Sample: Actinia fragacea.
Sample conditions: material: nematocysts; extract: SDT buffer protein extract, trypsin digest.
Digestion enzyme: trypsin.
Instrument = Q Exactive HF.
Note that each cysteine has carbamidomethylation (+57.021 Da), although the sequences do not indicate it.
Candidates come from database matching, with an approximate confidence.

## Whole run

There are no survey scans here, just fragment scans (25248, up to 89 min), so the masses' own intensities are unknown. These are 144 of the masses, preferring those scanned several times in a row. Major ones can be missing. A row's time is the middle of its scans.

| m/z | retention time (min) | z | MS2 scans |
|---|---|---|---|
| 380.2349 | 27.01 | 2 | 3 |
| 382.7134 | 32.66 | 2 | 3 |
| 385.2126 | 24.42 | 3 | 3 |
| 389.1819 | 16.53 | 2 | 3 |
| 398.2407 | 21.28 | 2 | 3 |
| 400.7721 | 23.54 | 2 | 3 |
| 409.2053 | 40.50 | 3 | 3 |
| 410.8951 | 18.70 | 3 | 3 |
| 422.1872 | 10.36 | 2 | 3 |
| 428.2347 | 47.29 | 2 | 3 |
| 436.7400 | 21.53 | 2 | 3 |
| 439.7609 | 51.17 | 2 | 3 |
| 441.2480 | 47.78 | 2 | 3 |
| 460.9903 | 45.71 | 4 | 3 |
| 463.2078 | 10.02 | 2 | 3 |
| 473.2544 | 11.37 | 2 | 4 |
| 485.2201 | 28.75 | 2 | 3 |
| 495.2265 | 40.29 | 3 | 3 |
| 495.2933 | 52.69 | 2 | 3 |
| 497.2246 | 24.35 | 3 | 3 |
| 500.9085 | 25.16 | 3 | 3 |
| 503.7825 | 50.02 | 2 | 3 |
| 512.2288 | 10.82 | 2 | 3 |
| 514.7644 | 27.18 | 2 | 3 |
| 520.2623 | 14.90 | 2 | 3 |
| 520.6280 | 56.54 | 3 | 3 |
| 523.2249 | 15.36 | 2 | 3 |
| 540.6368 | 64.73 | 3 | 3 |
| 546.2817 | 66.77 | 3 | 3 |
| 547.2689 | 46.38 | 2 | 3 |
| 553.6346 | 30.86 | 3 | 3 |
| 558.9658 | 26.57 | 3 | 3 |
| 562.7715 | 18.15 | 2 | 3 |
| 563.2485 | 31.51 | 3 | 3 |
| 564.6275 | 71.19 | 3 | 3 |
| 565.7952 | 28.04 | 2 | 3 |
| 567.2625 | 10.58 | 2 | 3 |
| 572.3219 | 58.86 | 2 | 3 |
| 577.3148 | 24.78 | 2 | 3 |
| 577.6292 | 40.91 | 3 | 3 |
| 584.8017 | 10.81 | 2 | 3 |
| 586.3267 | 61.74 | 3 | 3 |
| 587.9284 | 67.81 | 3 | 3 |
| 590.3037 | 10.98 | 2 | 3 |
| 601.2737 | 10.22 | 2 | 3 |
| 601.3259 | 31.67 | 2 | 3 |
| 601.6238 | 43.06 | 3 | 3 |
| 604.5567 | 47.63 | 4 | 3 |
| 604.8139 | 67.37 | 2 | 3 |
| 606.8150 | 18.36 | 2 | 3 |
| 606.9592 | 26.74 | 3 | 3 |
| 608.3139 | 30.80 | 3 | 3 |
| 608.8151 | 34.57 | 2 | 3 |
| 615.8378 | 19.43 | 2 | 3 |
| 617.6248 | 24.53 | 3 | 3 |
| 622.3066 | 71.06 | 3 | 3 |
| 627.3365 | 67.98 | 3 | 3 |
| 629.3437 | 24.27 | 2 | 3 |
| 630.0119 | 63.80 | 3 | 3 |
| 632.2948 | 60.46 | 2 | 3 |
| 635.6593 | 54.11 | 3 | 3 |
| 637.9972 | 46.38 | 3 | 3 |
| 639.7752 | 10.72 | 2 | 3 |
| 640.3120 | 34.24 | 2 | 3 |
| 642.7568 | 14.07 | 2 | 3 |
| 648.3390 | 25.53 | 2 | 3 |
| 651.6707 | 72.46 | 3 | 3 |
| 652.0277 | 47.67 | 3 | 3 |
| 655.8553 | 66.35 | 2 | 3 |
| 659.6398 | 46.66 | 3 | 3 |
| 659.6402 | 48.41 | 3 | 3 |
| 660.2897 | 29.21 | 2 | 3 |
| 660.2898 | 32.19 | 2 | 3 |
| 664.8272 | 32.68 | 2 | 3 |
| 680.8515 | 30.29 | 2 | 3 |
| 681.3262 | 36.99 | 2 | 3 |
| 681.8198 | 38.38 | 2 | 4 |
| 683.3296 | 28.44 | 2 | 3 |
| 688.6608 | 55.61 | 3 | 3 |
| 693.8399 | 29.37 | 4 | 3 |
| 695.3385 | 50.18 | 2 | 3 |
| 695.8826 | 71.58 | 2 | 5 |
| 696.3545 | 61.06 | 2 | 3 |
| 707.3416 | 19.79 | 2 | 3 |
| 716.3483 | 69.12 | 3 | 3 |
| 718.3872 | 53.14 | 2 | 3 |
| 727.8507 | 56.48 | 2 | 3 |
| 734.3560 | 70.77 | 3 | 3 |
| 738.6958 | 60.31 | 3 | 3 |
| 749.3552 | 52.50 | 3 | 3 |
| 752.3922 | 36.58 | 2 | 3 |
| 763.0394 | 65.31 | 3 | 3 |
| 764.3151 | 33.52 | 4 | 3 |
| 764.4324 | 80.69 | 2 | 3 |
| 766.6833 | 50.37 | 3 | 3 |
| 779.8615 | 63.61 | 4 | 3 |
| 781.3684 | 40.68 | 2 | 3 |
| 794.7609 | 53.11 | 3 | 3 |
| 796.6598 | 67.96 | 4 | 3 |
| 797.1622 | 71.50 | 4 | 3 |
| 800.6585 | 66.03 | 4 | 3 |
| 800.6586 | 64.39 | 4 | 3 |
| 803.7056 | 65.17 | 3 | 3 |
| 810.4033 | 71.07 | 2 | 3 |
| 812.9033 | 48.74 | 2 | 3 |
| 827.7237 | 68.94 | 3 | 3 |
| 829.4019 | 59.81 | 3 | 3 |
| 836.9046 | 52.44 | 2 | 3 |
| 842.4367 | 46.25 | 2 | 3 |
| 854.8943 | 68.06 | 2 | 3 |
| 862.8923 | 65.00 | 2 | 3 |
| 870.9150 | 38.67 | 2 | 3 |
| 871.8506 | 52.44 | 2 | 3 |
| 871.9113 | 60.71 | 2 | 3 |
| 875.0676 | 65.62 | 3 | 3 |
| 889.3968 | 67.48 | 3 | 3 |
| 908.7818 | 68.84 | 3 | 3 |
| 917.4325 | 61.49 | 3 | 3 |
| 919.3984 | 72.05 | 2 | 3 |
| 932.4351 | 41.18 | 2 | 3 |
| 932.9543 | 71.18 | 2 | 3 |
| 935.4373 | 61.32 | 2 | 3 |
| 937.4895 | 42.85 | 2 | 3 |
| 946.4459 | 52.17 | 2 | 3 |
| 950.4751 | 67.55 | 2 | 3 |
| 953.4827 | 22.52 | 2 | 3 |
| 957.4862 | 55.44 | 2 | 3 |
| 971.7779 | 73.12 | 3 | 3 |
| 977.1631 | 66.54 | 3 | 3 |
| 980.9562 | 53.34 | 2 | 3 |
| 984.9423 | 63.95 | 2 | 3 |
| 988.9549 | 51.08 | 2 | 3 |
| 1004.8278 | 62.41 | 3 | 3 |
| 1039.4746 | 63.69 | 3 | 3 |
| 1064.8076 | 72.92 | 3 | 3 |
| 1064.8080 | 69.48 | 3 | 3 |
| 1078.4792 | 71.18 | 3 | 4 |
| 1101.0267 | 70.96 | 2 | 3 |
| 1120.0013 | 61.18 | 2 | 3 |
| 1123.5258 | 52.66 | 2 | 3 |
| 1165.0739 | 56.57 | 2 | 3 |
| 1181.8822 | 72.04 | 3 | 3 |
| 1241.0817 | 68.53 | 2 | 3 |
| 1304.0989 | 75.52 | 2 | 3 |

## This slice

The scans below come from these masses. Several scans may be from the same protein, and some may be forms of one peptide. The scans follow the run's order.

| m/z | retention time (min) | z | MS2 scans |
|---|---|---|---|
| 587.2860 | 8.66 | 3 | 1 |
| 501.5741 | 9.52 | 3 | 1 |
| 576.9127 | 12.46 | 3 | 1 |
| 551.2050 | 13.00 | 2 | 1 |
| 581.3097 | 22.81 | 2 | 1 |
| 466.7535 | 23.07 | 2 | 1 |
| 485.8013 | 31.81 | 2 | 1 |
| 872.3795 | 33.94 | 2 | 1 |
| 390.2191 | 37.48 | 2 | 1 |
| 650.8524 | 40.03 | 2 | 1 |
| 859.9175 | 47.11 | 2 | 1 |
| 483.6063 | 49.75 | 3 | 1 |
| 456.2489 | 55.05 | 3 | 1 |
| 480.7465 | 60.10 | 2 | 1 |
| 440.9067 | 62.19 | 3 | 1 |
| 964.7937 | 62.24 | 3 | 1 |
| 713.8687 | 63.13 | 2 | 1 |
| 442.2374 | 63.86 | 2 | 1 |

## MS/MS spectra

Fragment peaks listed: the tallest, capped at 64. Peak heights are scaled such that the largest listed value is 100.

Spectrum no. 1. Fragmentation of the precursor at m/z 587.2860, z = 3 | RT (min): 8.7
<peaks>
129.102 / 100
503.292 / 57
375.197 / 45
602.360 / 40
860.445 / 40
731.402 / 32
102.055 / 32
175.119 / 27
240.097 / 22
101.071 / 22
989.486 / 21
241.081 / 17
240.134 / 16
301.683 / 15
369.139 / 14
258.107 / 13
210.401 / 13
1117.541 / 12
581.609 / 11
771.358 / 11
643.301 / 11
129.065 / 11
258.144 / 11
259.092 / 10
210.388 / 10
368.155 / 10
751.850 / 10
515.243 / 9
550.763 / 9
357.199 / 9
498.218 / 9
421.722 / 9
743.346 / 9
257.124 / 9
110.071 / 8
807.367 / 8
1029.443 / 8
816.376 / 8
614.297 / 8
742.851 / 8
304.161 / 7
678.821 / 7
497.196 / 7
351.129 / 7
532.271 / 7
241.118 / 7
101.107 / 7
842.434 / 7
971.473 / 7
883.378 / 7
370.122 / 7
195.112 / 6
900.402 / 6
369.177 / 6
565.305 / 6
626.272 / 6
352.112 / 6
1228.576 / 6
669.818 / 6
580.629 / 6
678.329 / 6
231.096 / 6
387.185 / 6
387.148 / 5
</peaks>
Call: KEEQQQEEEVKAER - very strong, 99%
From: a variant or close relative of Zinc finger CCCH domain-containing protein 13-like isoform X3 (LOC116309075, A0A6P8JD34, Actinia tenebrosa)
Explained peaks:
- 101.07: immonium Q
- 101.11: a1
- 102.06: immonium E
- 175.12: y1
- 231.10: internal-EE-CO
- 240.10: internal-EQ-H2O
- 240.13: b2-H2O
- 241.08: internal-EE-H2O
- 241.12: b2-NH3
- 257.12: internal-QQ
- 258.11: internal-EQ
- 258.14: b2
- 259.09: internal-EE
- 301.68: y5^2
- 304.16: y2
- 357.20: y6-H2O^2
- 369.14: internal-EEQ-H2O
- 369.18: b3-H2O
- 375.20: y3
- 387.15: internal-EEQ
- 387.19: b3
- 421.72: y7-H2O^2
- 498.22: b4-NH3
- 503.29: y4
- 515.24: b4
- 550.76: y9-NH3^2
- 581.61: p-NH3^3
- 602.36: y5
- 614.30: y10-H2O^2
- 626.27: b5-NH3
- 643.30: b5
- 678.33: y11-H2O^2
- 678.82: y11-NH3^2
- 731.40: y6
- 742.85: y12-H2O^2
- 743.35: y12-NH3^2
- 751.85: y12^2
- 771.36: b6
- 807.37: y13-H2O^2
- 816.38: y13^2
- 842.43: y7-H2O
- 860.45: y7
- 883.38: b7-NH3
- 900.40: b7
- 971.47: y8-H2O
- 989.49: y8
- 1029.44: b8
- 1117.54: y9
- 1228.58: y10-NH3

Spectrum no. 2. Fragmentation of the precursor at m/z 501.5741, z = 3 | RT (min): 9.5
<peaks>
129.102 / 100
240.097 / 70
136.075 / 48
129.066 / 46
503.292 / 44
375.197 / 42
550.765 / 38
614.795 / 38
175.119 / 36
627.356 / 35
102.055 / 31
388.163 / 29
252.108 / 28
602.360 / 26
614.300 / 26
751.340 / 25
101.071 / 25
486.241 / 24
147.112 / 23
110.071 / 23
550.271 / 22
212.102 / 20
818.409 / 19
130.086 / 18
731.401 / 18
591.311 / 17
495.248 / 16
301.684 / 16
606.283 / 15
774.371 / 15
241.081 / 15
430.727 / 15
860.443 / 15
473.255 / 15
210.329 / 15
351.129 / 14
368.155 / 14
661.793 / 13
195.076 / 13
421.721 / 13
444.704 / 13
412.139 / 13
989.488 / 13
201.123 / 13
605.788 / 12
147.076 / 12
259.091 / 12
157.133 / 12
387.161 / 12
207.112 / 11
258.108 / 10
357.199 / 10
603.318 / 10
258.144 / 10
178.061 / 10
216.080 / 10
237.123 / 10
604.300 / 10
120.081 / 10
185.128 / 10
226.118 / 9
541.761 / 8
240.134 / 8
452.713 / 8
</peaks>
Relative to scan 1, this peptide measures about 257.14 Da lighter. The peaks in common include scan 1's y1, y3, y4, y5, y5^2, y6, y7 and y8. Shifted by that mass: that scan's b4 to 258.11 (b2 here).
Call: EQQQEEEVKAER - very strong, 99%
From: Zinc finger CCCH domain-containing protein 13-like isoform X3 (LOC116309075, A0A6P8JD34, Actinia tenebrosa)
Explained peaks:
- 101.07: immonium Q
- 102.06: a1
- 175.12: y1
- 240.10: b2-H2O
- 241.08: b2-NH3
- 258.11: b2
- 259.09: internal-EE
- 301.68: y5^2
- 357.20: y6-H2O^2
- 368.16: b3-H2O
- 375.20: y3
- 421.72: y7-H2O^2
- 430.73: y7^2
- 486.24: y8-H2O^2
- 495.25: y8^2
- 503.29: y4
- 550.27: y9-H2O^2
- 550.77: y9-NH3^2
- 602.36: y5
- 614.30: y10-H2O^2
- 614.80: y10-NH3^2
- 731.40: y6
- 860.44: y7
- 989.49: y8

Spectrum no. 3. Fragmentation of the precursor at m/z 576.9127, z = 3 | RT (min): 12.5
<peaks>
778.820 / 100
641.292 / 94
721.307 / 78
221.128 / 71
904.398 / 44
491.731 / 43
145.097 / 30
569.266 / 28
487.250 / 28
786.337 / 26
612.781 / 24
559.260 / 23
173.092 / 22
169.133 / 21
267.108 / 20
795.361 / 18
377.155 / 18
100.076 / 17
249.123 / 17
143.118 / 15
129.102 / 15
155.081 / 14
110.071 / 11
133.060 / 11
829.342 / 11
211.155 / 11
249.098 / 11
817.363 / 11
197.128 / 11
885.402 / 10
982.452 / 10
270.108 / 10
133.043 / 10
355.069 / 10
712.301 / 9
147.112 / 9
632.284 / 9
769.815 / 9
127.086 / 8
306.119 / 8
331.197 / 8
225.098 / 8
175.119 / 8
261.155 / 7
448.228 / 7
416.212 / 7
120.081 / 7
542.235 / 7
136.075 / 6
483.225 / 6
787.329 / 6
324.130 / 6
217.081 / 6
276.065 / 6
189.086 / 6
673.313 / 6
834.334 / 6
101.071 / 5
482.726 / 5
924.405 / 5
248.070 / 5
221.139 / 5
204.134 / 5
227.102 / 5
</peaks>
Call: ATDCGSGREPEGSYSR - moderate, 75%
Explained peaks:
- 133.04: immonium C(cam)
- 136.08: immonium Y
- 145.10: a2
- 155.08: b2-H2O
- 173.09: b2
- 175.12: y1
- 189.09: internal-TD-CO
- 217.08: internal-TD
- 227.10: internal-EP
- 248.07: internal-DC-CO
- 270.11: b3-H2O
- 276.07: internal-DC
- 569.27: y5
- 612.78: y11^2
- 632.28: y12-H2O^2
- 641.29: y12^2
- 712.30: y13-H2O^2
- 721.31: y13^2
- 769.82: y14-H2O^2
- 778.82: y14^2
- 795.36: y7
- 829.34: y15^2
- 924.41: y8

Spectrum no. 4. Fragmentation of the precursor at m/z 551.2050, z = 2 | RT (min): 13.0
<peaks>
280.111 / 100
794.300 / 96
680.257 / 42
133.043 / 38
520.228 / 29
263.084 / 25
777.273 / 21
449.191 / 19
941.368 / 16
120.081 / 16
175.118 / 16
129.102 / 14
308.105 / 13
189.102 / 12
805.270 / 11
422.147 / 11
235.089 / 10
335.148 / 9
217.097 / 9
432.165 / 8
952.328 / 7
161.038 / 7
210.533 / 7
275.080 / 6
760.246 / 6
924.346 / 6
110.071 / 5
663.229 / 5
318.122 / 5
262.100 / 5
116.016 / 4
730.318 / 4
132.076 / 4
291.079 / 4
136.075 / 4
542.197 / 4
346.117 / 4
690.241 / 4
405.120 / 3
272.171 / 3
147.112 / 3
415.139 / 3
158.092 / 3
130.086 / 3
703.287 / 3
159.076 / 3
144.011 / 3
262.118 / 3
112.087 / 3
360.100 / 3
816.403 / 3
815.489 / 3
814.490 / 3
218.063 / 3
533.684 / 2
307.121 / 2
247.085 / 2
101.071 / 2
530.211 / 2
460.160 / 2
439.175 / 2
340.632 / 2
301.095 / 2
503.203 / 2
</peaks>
Call: CFNDEECK - weak, 60%
From: Uncharacterized protein LOC116288754 (LOC116288754, A0A6P8HFT0, Actinia tenebrosa), if the peptide is right
Explained peaks:
- 120.08: immonium F
- 129.10: y1-H2O
- 130.09: y1-NH3
- 133.04: a1
- 147.11: y1
- 262.12: internal-FN
- 280.11: a2
- 308.11: b2
- 340.63: y5^2
- 405.12: b3-NH3
- 422.15: b3
- 542.20: p-H2O^2
- 663.23: y5-NH3
- 680.26: y5
- 777.27: y6-NH3
- 794.30: y6
- 924.35: y7-NH3
- 941.37: y7

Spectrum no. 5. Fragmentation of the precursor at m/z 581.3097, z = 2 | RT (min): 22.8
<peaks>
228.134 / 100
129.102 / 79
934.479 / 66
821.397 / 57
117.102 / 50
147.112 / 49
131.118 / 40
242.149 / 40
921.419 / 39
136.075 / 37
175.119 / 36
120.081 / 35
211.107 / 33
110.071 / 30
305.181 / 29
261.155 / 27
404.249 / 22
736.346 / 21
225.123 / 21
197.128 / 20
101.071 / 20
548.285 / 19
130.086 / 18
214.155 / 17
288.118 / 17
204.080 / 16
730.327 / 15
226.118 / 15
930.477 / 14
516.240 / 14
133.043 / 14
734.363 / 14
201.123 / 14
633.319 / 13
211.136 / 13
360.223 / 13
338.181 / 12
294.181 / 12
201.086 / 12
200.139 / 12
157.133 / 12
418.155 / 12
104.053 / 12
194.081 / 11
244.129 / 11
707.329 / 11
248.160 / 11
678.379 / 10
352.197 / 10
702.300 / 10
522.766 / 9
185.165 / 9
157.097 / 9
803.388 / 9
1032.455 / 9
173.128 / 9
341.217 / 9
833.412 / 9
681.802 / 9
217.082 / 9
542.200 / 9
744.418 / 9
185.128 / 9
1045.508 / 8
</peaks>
Call: VQISTNDVGTK - very strong, 99%
From: Fatty acid synthase (LOC116299530, A0A6P8IA68, Actinia tenebrosa)
Explained peaks:
- 101.07: immonium Q
- 129.10: y1-H2O
- 130.09: y1-NH3
- 147.11: y1
- 200.14: a2
- 211.11: b2-NH3
- 228.13: b2
- 248.16: y2
- 305.18: y3
- 341.22: b3
- 404.25: y4
- 418.16: internal-STND
- 522.77: y10-H2O^2
- 633.32: y6
- 734.36: y7
- 803.39: y8-H2O
- 821.40: y8
- 934.48: y9
- 1045.51: y10-NH3

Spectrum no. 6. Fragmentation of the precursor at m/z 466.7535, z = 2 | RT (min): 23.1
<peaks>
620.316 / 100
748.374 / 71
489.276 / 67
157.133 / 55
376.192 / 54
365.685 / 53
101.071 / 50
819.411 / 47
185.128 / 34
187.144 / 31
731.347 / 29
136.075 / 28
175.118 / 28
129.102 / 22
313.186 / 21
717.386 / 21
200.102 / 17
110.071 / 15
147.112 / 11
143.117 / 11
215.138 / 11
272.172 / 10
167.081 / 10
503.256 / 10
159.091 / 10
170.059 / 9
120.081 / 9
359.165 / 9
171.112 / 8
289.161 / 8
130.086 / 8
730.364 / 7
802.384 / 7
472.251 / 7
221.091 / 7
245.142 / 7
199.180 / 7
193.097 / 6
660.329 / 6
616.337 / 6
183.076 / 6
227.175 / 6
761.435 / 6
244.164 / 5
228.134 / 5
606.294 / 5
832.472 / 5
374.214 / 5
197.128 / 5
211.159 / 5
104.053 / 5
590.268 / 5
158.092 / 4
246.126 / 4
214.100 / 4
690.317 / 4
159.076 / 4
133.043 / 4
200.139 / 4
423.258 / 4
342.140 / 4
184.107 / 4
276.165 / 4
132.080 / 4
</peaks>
Call: LAQMLSNR - very strong, 99%
From: dCMP deaminase (LOC116299601, A0A6P8IAD1, Actinia tenebrosa)
Explained peaks:
- 101.07: immonium Q
- 104.05: immonium M
- 157.13: a2
- 158.09: y1-NH3
- 175.12: y1
- 185.13: b2
- 200.10: internal-AQ
- 245.14: y4^2
- 289.16: y2
- 313.19: b3
- 359.17: y3-NH3
- 365.69: y6-H2O^2
- 376.19: y3
- 472.25: y4-NH3
- 489.28: y4
- 620.32: y5
- 730.36: y6-H2O
- 731.35: y6-NH3
- 748.37: y6
- 802.38: y7-NH3
- 819.41: y7

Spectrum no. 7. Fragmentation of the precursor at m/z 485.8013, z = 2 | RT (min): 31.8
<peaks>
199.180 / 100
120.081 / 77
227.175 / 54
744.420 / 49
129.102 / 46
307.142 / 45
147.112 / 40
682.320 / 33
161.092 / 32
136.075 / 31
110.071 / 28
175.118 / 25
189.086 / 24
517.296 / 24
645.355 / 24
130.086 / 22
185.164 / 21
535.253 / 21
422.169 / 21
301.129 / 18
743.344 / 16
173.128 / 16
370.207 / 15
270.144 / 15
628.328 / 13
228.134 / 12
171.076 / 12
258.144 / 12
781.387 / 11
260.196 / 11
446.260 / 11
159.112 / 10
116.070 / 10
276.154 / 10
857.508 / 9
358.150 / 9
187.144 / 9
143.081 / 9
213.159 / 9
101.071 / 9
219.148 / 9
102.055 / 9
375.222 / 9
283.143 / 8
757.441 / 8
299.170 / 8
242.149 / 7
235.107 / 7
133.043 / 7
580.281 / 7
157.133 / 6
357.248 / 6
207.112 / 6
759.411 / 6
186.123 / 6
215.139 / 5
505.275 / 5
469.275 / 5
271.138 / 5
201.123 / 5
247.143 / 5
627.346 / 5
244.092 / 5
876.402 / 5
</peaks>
Call: LLVQAAVEK - very strong, 99%
From: a variant or close relative of dCMP deaminase (LOC116299601, A0A6P8IAD1, Actinia tenebrosa)
Explained peaks:
- 101.07: immonium Q
- 102.06: immonium E
- 129.10: y1-H2O
- 130.09: y1-NH3
- 147.11: y1
- 199.18: a2
- 227.18: b2
- 242.15: internal-AAV
- 258.14: y2-H2O
- 271.14: internal-QAA
- 276.15: y2
- 299.17: internal-VQA
- 370.21: internal-VQAA
- 375.22: y3
- 446.26: y4
- 517.30: y5
- 627.35: y6-H2O
- 628.33: y6-NH3
- 645.36: y6
- 744.42: y7
- 857.51: y8

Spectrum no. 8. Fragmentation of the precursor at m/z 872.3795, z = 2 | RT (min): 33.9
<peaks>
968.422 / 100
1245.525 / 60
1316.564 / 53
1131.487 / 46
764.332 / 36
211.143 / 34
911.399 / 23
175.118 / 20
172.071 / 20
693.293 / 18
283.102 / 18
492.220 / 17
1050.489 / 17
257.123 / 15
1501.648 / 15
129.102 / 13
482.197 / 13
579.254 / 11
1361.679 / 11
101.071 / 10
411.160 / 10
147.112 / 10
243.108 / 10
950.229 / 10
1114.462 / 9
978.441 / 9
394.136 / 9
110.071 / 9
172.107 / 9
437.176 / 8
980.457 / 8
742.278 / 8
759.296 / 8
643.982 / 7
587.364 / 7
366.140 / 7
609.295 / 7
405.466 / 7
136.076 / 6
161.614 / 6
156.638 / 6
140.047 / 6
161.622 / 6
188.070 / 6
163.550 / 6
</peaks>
Call: GNAGQANYGFANSGMER - very strong, 99%
From: Fatty acid synthase (LOC116299530, A0A6P8IA68, Actinia tenebrosa)
Explained peaks:
- 101.07: immonium Q
- 136.08: immonium Y
- 172.07: b2
- 175.12: y1
- 243.11: b3
- 257.12: internal-AGQ
- 283.10: b4-NH3
- 411.16: b5-NH3
- 482.20: b6-NH3
- 492.22: y4
- 579.25: y5
- 693.29: y6
- 759.30: b8-NH3
- 764.33: y7
- 911.40: y8
- 968.42: y9
- 1114.46: y10-NH3
- 1131.49: y10
- 1245.53: y11
- 1316.56: y12
- 1501.65: y14

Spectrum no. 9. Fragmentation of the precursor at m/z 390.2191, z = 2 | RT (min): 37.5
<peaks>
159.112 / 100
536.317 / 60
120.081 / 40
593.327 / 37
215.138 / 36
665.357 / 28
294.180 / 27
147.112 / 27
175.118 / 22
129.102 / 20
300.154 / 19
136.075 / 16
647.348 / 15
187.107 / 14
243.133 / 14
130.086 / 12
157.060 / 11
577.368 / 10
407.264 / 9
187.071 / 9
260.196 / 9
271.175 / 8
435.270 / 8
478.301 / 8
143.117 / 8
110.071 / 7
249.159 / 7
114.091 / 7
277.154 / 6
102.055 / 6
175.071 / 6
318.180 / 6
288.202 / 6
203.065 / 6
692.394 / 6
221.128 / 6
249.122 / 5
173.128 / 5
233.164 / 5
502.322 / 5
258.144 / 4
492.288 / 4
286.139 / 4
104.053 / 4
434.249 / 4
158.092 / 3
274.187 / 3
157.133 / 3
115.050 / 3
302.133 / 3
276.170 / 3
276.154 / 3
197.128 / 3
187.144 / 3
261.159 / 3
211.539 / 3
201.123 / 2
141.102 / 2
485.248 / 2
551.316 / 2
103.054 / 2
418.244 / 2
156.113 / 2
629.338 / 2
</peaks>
Call: SVDALFK - very strong, 99%
From: dCMP deaminase (LOC116299601, A0A6P8IAD1, Actinia tenebrosa)
Explained peaks:
- 120.08: immonium F
- 129.10: y1-H2O
- 130.09: y1-NH3
- 147.11: y1
- 159.11: a2
- 187.11: b2
- 276.17: y2-H2O
- 277.15: y2-NH3
- 286.14: internal-VDA
- 294.18: y2
- 300.15: internal-DAL
- 302.13: b3
- 407.26: y3
- 478.30: y4
- 593.33: y5
- 692.39: y6

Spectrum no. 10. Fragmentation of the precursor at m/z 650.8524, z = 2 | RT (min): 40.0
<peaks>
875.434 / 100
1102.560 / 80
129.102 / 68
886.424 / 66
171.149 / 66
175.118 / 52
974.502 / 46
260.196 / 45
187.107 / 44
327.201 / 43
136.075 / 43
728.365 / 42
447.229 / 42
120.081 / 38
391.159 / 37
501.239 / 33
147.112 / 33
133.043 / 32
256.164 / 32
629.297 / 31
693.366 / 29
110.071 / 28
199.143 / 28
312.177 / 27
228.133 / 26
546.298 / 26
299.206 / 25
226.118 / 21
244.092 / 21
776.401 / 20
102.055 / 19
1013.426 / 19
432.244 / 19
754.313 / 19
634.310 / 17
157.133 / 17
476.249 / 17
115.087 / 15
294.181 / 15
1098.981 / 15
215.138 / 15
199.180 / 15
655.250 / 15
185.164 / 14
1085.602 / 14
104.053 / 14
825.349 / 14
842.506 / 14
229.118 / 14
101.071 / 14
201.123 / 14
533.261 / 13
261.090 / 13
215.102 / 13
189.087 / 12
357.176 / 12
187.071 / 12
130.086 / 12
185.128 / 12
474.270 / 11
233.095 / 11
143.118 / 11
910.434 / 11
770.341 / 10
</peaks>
Call: VVGAVFVQPNDR - very strong, 99%
From: a variant or close relative of dCMP deaminase (LOC116299601, A0A6P8IAD1, Actinia tenebrosa)
Explained peaks:
- 101.07: immonium Q
- 120.08: immonium F
- 171.15: a2
- 175.12: y1
- 199.14: b2
- 228.13: internal-VGA
- 256.16: b3
- 299.21: a4
- 327.20: b4
- 474.27: internal-VFVQ
- 501.24: y4
- 629.30: y5
- 728.37: y6
- 875.43: y7
- 974.50: y8
- 1102.56: y10

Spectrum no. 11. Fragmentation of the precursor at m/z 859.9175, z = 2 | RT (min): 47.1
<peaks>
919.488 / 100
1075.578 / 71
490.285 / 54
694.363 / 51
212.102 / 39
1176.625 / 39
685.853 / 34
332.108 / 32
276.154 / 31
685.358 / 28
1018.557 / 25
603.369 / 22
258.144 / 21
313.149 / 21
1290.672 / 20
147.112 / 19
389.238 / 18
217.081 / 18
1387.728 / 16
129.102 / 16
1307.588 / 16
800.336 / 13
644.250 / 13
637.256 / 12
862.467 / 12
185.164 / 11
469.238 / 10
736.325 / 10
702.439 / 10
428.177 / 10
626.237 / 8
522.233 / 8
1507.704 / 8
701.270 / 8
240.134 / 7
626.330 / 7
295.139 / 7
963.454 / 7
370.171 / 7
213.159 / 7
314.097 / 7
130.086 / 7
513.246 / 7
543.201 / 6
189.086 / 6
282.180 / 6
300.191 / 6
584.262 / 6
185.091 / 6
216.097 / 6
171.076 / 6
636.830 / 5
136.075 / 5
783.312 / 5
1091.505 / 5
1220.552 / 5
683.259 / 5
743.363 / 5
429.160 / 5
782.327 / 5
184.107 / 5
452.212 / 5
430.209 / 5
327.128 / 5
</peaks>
Call: no peptide assigned

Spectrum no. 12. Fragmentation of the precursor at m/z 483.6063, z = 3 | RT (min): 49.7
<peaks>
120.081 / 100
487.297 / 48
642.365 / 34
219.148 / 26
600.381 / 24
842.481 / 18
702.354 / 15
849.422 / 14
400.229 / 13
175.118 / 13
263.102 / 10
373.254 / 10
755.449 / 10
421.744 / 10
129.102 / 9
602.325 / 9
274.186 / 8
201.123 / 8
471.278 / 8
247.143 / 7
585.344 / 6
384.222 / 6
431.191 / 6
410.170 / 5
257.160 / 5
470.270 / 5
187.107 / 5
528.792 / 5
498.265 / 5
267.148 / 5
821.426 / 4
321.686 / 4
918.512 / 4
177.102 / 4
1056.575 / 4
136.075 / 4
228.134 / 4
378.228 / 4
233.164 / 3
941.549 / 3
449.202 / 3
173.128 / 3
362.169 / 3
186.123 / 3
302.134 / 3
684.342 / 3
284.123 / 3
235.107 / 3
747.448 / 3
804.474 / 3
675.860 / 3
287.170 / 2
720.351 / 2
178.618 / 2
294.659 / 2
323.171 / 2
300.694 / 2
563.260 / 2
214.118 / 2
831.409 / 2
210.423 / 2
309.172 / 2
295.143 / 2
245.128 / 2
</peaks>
Call: KASPFGGGFINVVR - very strong, 99%
From: Zinc finger CCCH domain-containing protein 13-like isoform X3 (LOC116309075, A0A6P8JD34, Actinia tenebrosa)
Explained peaks:
- 120.08: immonium F
- 175.12: y1
- 178.62: y3-NH3^2
- 186.12: internal-NV-CO
- 214.12: internal-NV
- 228.13: internal-IN
- 245.13: internal-PF
- 257.16: y2-NH3
- 274.19: y2
- 287.17: b3
- 294.66: b6^2
- 300.69: y5^2
- 323.17: b7^2
- 373.25: y3
- 384.22: b4
- 470.27: y4-NH3
- 487.30: y4
- 563.26: internal-PFGGGF
- 600.38: y5
- 684.34: b8-H2O
- 702.35: b8
- 747.45: y6
- 804.47: y7
- 821.43: a9
- 831.41: b9-H2O
- 849.42: b9
- 918.51: y9

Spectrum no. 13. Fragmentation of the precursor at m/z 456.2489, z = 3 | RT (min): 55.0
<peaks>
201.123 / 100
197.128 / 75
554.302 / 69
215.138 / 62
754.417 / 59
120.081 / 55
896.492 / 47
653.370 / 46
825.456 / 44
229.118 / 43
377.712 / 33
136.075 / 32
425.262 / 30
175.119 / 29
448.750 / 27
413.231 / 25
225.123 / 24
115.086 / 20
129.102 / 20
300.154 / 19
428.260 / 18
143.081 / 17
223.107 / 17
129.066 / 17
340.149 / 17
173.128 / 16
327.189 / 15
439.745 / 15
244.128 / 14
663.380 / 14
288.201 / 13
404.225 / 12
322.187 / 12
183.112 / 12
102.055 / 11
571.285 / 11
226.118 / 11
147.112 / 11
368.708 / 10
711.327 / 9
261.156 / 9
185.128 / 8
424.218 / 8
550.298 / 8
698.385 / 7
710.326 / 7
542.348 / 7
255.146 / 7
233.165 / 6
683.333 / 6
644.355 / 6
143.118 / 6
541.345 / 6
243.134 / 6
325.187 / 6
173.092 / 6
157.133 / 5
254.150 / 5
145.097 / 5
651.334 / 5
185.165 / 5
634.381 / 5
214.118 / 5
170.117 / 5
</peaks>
Call: EIDIAATVEHLR - very strong, 99%
From: Receptor-type tyrosine-protein phosphatase N2-like isoform X1 (LOC116288570, A0A6P8H6X1, Actinia tenebrosa)
Explained peaks:
- 102.06: a1
- 115.09: internal-AA-CO
- 143.08: internal-AA
- 145.10: internal-AT-CO
- 157.13: internal-IA-CO
- 173.09: internal-AT
- 173.13: internal-TV-CO
- 175.12: y1
- 183.11: internal-TV-H2O
- 185.13: internal-IA
- 201.12: internal-TV
- 215.14: a2
- 225.12: b2-H2O
- 226.12: internal-AAT-H2O
- 229.12: internal-ID
- 243.13: b2
- 244.13: internal-AAT
- 288.20: y2
- 300.15: internal-DIA
- 327.19: y5^2
- 340.15: b3-H2O
- 368.71: y6-H2O^2
- 377.71: y6^2
- 404.23: y7-H2O^2
- 413.23: y7^2
- 425.26: y3
- 439.75: y8-H2O^2
- 448.75: y8^2
- 554.30: y4
- 653.37: y5
- 754.42: y6
- 825.46: y7
- 896.49: y8

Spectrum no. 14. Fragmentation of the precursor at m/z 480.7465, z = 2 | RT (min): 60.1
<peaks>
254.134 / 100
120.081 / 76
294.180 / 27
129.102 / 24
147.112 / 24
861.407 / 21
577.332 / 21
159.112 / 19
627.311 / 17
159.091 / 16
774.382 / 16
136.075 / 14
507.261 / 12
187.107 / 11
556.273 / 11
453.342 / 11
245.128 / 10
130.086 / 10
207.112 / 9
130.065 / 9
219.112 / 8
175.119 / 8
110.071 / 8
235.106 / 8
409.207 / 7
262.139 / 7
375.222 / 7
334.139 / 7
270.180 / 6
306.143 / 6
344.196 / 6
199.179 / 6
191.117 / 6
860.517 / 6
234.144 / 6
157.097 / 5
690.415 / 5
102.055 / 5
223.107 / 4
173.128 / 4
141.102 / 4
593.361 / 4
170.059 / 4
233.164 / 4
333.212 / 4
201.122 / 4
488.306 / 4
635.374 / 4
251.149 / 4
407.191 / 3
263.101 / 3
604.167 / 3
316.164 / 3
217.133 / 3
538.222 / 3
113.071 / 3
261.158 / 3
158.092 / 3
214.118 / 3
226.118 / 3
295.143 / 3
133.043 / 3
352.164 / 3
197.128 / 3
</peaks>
Call: VSFAFDFK - very strong, 99%
From: Fatty acid synthase (LOC116299530, A0A6P8IA68, Actinia tenebrosa)
Explained peaks:
- 120.08: immonium F
- 129.10: y1-H2O
- 130.09: y1-NH3
- 147.11: y1
- 159.11: a2
- 187.11: b2
- 294.18: y2
- 306.14: internal-SFA
- 316.16: b3-H2O
- 334.14: internal-AFD
- 409.21: y3
- 556.27: y4
- 627.31: y5
- 774.38: y6
- 861.41: y7

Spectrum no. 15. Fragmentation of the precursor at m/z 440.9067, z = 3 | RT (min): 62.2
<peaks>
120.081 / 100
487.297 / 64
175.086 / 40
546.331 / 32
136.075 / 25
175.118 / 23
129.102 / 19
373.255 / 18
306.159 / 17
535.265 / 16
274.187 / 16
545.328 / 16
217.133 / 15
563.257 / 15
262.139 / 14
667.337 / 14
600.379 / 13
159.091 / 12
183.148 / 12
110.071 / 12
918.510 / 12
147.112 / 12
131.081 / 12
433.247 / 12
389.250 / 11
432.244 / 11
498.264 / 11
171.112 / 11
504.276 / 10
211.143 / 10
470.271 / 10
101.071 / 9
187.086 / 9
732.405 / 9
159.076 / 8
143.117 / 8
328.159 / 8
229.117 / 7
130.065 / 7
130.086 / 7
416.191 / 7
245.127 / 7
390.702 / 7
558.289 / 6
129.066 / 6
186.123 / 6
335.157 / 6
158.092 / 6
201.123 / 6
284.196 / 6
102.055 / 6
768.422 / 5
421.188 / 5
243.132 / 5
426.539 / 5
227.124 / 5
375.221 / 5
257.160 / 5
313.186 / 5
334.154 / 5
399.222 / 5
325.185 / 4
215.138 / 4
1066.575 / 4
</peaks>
Against scan 12, the neutral mass is about 128.10 Da lighter. Recurring here: scan 12's y1, y2, y3, y4, y5 and y9. Shifted by that mass: that scan's b3 to 159.08 (b2 here).
Call: ASPFGGGFINVVR - very strong, 99%
From: Zinc finger CCCH domain-containing protein 13-like isoform X3 (LOC116309075, A0A6P8JD34, Actinia tenebrosa)
Explained peaks:
- 120.08: immonium F
- 131.08: a2
- 158.09: y1-NH3
- 159.08: b2
- 175.12: y1
- 257.16: y2-NH3
- 274.19: y2
- 313.19: internal-NVV
- 373.26: y3
- 416.19: internal-PFGGG
- 470.27: y4-NH3
- 487.30: y4
- 563.26: internal-PFGGGF
- 600.38: y5
- 918.51: y9
Looks chimeric with: GAAGALLVYDITR/3 at m/z 440.58, with b2 129.07, b5 328.16, y3 389.25, y4 504.28, y5 667.34

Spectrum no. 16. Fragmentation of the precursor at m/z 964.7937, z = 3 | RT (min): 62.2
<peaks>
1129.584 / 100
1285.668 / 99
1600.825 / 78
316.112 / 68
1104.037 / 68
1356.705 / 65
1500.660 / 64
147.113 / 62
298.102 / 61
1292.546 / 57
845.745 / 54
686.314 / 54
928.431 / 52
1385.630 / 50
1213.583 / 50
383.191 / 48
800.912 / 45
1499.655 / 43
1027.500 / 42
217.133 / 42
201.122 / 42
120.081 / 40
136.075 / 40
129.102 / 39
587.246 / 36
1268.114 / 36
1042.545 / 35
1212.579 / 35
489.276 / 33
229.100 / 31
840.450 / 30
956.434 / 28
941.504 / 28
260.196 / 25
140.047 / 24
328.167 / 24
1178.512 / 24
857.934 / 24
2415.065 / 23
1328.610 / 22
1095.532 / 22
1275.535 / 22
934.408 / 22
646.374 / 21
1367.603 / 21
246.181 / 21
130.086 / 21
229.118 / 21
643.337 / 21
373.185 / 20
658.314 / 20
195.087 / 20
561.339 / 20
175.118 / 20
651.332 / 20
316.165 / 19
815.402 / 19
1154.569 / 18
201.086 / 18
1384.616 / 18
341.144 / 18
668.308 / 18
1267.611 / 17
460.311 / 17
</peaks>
Call: VGDSPMVGSGGYANPFAGVSTTGHGESILK - strong, 90%
From: Isoaspartyl peptidase/L-asparaginase-like (LOC116296602, A0A6P8HYM7, Actinia tenebrosa)
Explained peaks:
- 120.08: immonium F
- 129.10: a2
- 130.09: y1-NH3
- 136.08: immonium Y
- 147.11: y1
- 195.09: internal-GH
- 201.12: internal-SI
- 229.10: internal-PM
- 260.20: y2
- 316.17: internal-PFA
- 328.17: internal-PMV
- 341.14: b4-H2O
- 373.19: internal-PFAG
- 460.31: y4
- 587.25: b6
- 643.34: y13^2
- 646.37: y6
- 668.31: b7-H2O
- 686.31: b7
- 800.91: y16^2
- 840.45: y8
- 857.93: y17^2
- 941.50: y9
- 1042.55: y10
- 1095.53: y23-NH3^2
- 1104.04: y23^2
- 1129.58: y11
- 1178.51: b13
- 1267.61: y26^2
- 1268.11: y26^2+i
- 1275.54: b14-NH3
- 1285.67: y13
- 1292.55: b14
- 1356.71: y14
- 1600.83: y16
- 2415.07: b26-H2O

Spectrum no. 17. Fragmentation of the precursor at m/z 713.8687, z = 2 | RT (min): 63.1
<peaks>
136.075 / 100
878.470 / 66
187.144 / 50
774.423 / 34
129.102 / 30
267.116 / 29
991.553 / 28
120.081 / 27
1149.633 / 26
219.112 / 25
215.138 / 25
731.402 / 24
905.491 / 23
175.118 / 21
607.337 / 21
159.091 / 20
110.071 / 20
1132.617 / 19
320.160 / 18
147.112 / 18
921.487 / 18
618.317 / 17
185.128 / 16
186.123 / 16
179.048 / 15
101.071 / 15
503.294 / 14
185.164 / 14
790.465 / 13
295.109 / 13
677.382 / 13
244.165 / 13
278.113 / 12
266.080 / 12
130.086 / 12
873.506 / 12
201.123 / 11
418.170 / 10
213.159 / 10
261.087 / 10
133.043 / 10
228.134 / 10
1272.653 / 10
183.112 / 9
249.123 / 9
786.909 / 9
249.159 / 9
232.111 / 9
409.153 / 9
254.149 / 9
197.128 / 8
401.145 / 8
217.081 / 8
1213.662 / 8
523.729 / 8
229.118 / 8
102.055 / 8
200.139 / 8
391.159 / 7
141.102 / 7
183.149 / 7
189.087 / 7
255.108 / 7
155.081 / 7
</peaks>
Call: YNGTIFLDNLTR - very strong, 99%
From: Fatty acid synthase (LOC116299530, A0A6P8IA68, Actinia tenebrosa)
Explained peaks:
- 120.08: immonium F
- 136.08: immonium Y
- 175.12: y1
- 261.09: b2-NH3
- 278.11: b2
- 418.17: b4-H2O
- 503.29: y4
- 618.32: y5
- 731.40: y6
- 878.47: y7
- 991.55: y8
- 1149.63: y10

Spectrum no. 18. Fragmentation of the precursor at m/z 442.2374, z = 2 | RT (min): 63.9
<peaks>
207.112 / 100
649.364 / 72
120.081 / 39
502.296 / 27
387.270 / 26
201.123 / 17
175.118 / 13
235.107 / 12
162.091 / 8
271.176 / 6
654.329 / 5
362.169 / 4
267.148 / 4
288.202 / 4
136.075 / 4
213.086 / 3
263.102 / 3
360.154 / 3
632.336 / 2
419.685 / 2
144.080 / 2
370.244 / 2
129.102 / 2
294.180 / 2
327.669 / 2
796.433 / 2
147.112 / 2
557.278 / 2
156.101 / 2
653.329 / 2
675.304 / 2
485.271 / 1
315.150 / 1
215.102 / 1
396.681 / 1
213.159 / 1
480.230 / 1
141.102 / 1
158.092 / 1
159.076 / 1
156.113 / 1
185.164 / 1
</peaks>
Call: SFFDVLR - very strong, 99%
From: Uncharacterized protein LOC116288498 isoform X1 (LOC116288498, A0A6P8HF14, Actinia tenebrosa)
Explained peaks:
- 120.08: immonium F
- 158.09: y1-NH3
- 175.12: y1
- 185.16: internal-VL-CO
- 207.11: a2
- 213.16: internal-VL
- 215.10: internal-DV
- 235.11: b2
- 263.10: internal-FD
- 271.18: y2-NH3
- 288.20: y2
- 362.17: internal-FDV
- 370.24: y3-NH3
- 387.27: y3
- 485.27: y4-NH3
- 502.30: y4
- 632.34: y5-NH3
- 649.36: y5
- 796.43: y6

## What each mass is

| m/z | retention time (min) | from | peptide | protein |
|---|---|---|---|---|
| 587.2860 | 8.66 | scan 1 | KEEQQQEEEVKAER | a variant or close relative of Zinc finger CCCH domain-containing protein 13-like isoform X3 (A0A6P8JD34) |
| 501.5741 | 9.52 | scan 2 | EQQQEEEVKAER | Zinc finger CCCH domain-containing protein 13-like isoform X3 (A0A6P8JD34) |
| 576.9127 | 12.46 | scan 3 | ATDCGSGREPEGSYSR (uncertain) | - |
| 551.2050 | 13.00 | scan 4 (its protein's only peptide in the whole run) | CFNDEECK (uncertain) | Uncharacterized protein LOC116288754 (A0A6P8HFT0), if the peptide is right (rests on one peptide) |
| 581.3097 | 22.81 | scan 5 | VQISTNDVGTK | Fatty acid synthase (A0A6P8IA68) |
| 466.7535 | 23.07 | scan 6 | LAQMLSNR | dCMP deaminase (A0A6P8IAD1) |
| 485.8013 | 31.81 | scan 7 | LLVQAAVEK | a variant or close relative of dCMP deaminase (A0A6P8IAD1) |
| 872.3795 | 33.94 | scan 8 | GNAGQANYGFANSGMER | Fatty acid synthase (A0A6P8IA68) |
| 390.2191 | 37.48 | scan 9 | SVDALFK | dCMP deaminase (A0A6P8IAD1) |
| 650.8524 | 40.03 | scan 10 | VVGAVFVQPNDR | a variant or close relative of dCMP deaminase (A0A6P8IAD1) |
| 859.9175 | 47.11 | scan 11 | unassigned | - |
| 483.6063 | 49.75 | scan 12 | KASPFGGGFINVVR | Zinc finger CCCH domain-containing protein 13-like isoform X3 (A0A6P8JD34) |
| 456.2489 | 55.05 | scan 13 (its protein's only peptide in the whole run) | EIDIAATVEHLR | Receptor-type tyrosine-protein phosphatase N2-like isoform X1 (A0A6P8H6X1) (rests on one peptide) |
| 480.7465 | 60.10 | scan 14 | VSFAFDFK | Fatty acid synthase (A0A6P8IA68) |
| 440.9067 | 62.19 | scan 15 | ASPFGGGFINVVR | Zinc finger CCCH domain-containing protein 13-like isoform X3 (A0A6P8JD34) |
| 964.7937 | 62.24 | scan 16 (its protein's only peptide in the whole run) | VGDSPMVGSGGYANPFAGVSTTGHGESILK | Isoaspartyl peptidase/L-asparaginase-like (A0A6P8HYM7) (rests on one peptide) |
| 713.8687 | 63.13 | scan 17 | YNGTIFLDNLTR | Fatty acid synthase (A0A6P8IA68) |
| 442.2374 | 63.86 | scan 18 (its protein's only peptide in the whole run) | SFFDVLR | Uncharacterized protein LOC116288498 isoform X1 (A0A6P8HF14) (rests on one peptide) |

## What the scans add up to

- Scans 1, 2, 12 and 15: 4 peptides of Zinc finger CCCH domain-containing protein 13-like isoform X3 (LOC116309075, A0A6P8JD34, Actinia tenebrosa) or of its close relatives.
- Scans 5, 8, 14 and 17: 4 peptides of Fatty acid synthase (LOC116299530, A0A6P8IA68, Actinia tenebrosa). These scans cover residues 149-156, 1828-1838, 1885-1896 and 1918-1934 of its 2392 residues.
- Scans 6, 7, 9 and 10: 4 peptides of dCMP deaminase (LOC116299601, A0A6P8IAD1, Actinia tenebrosa) or of its close relatives.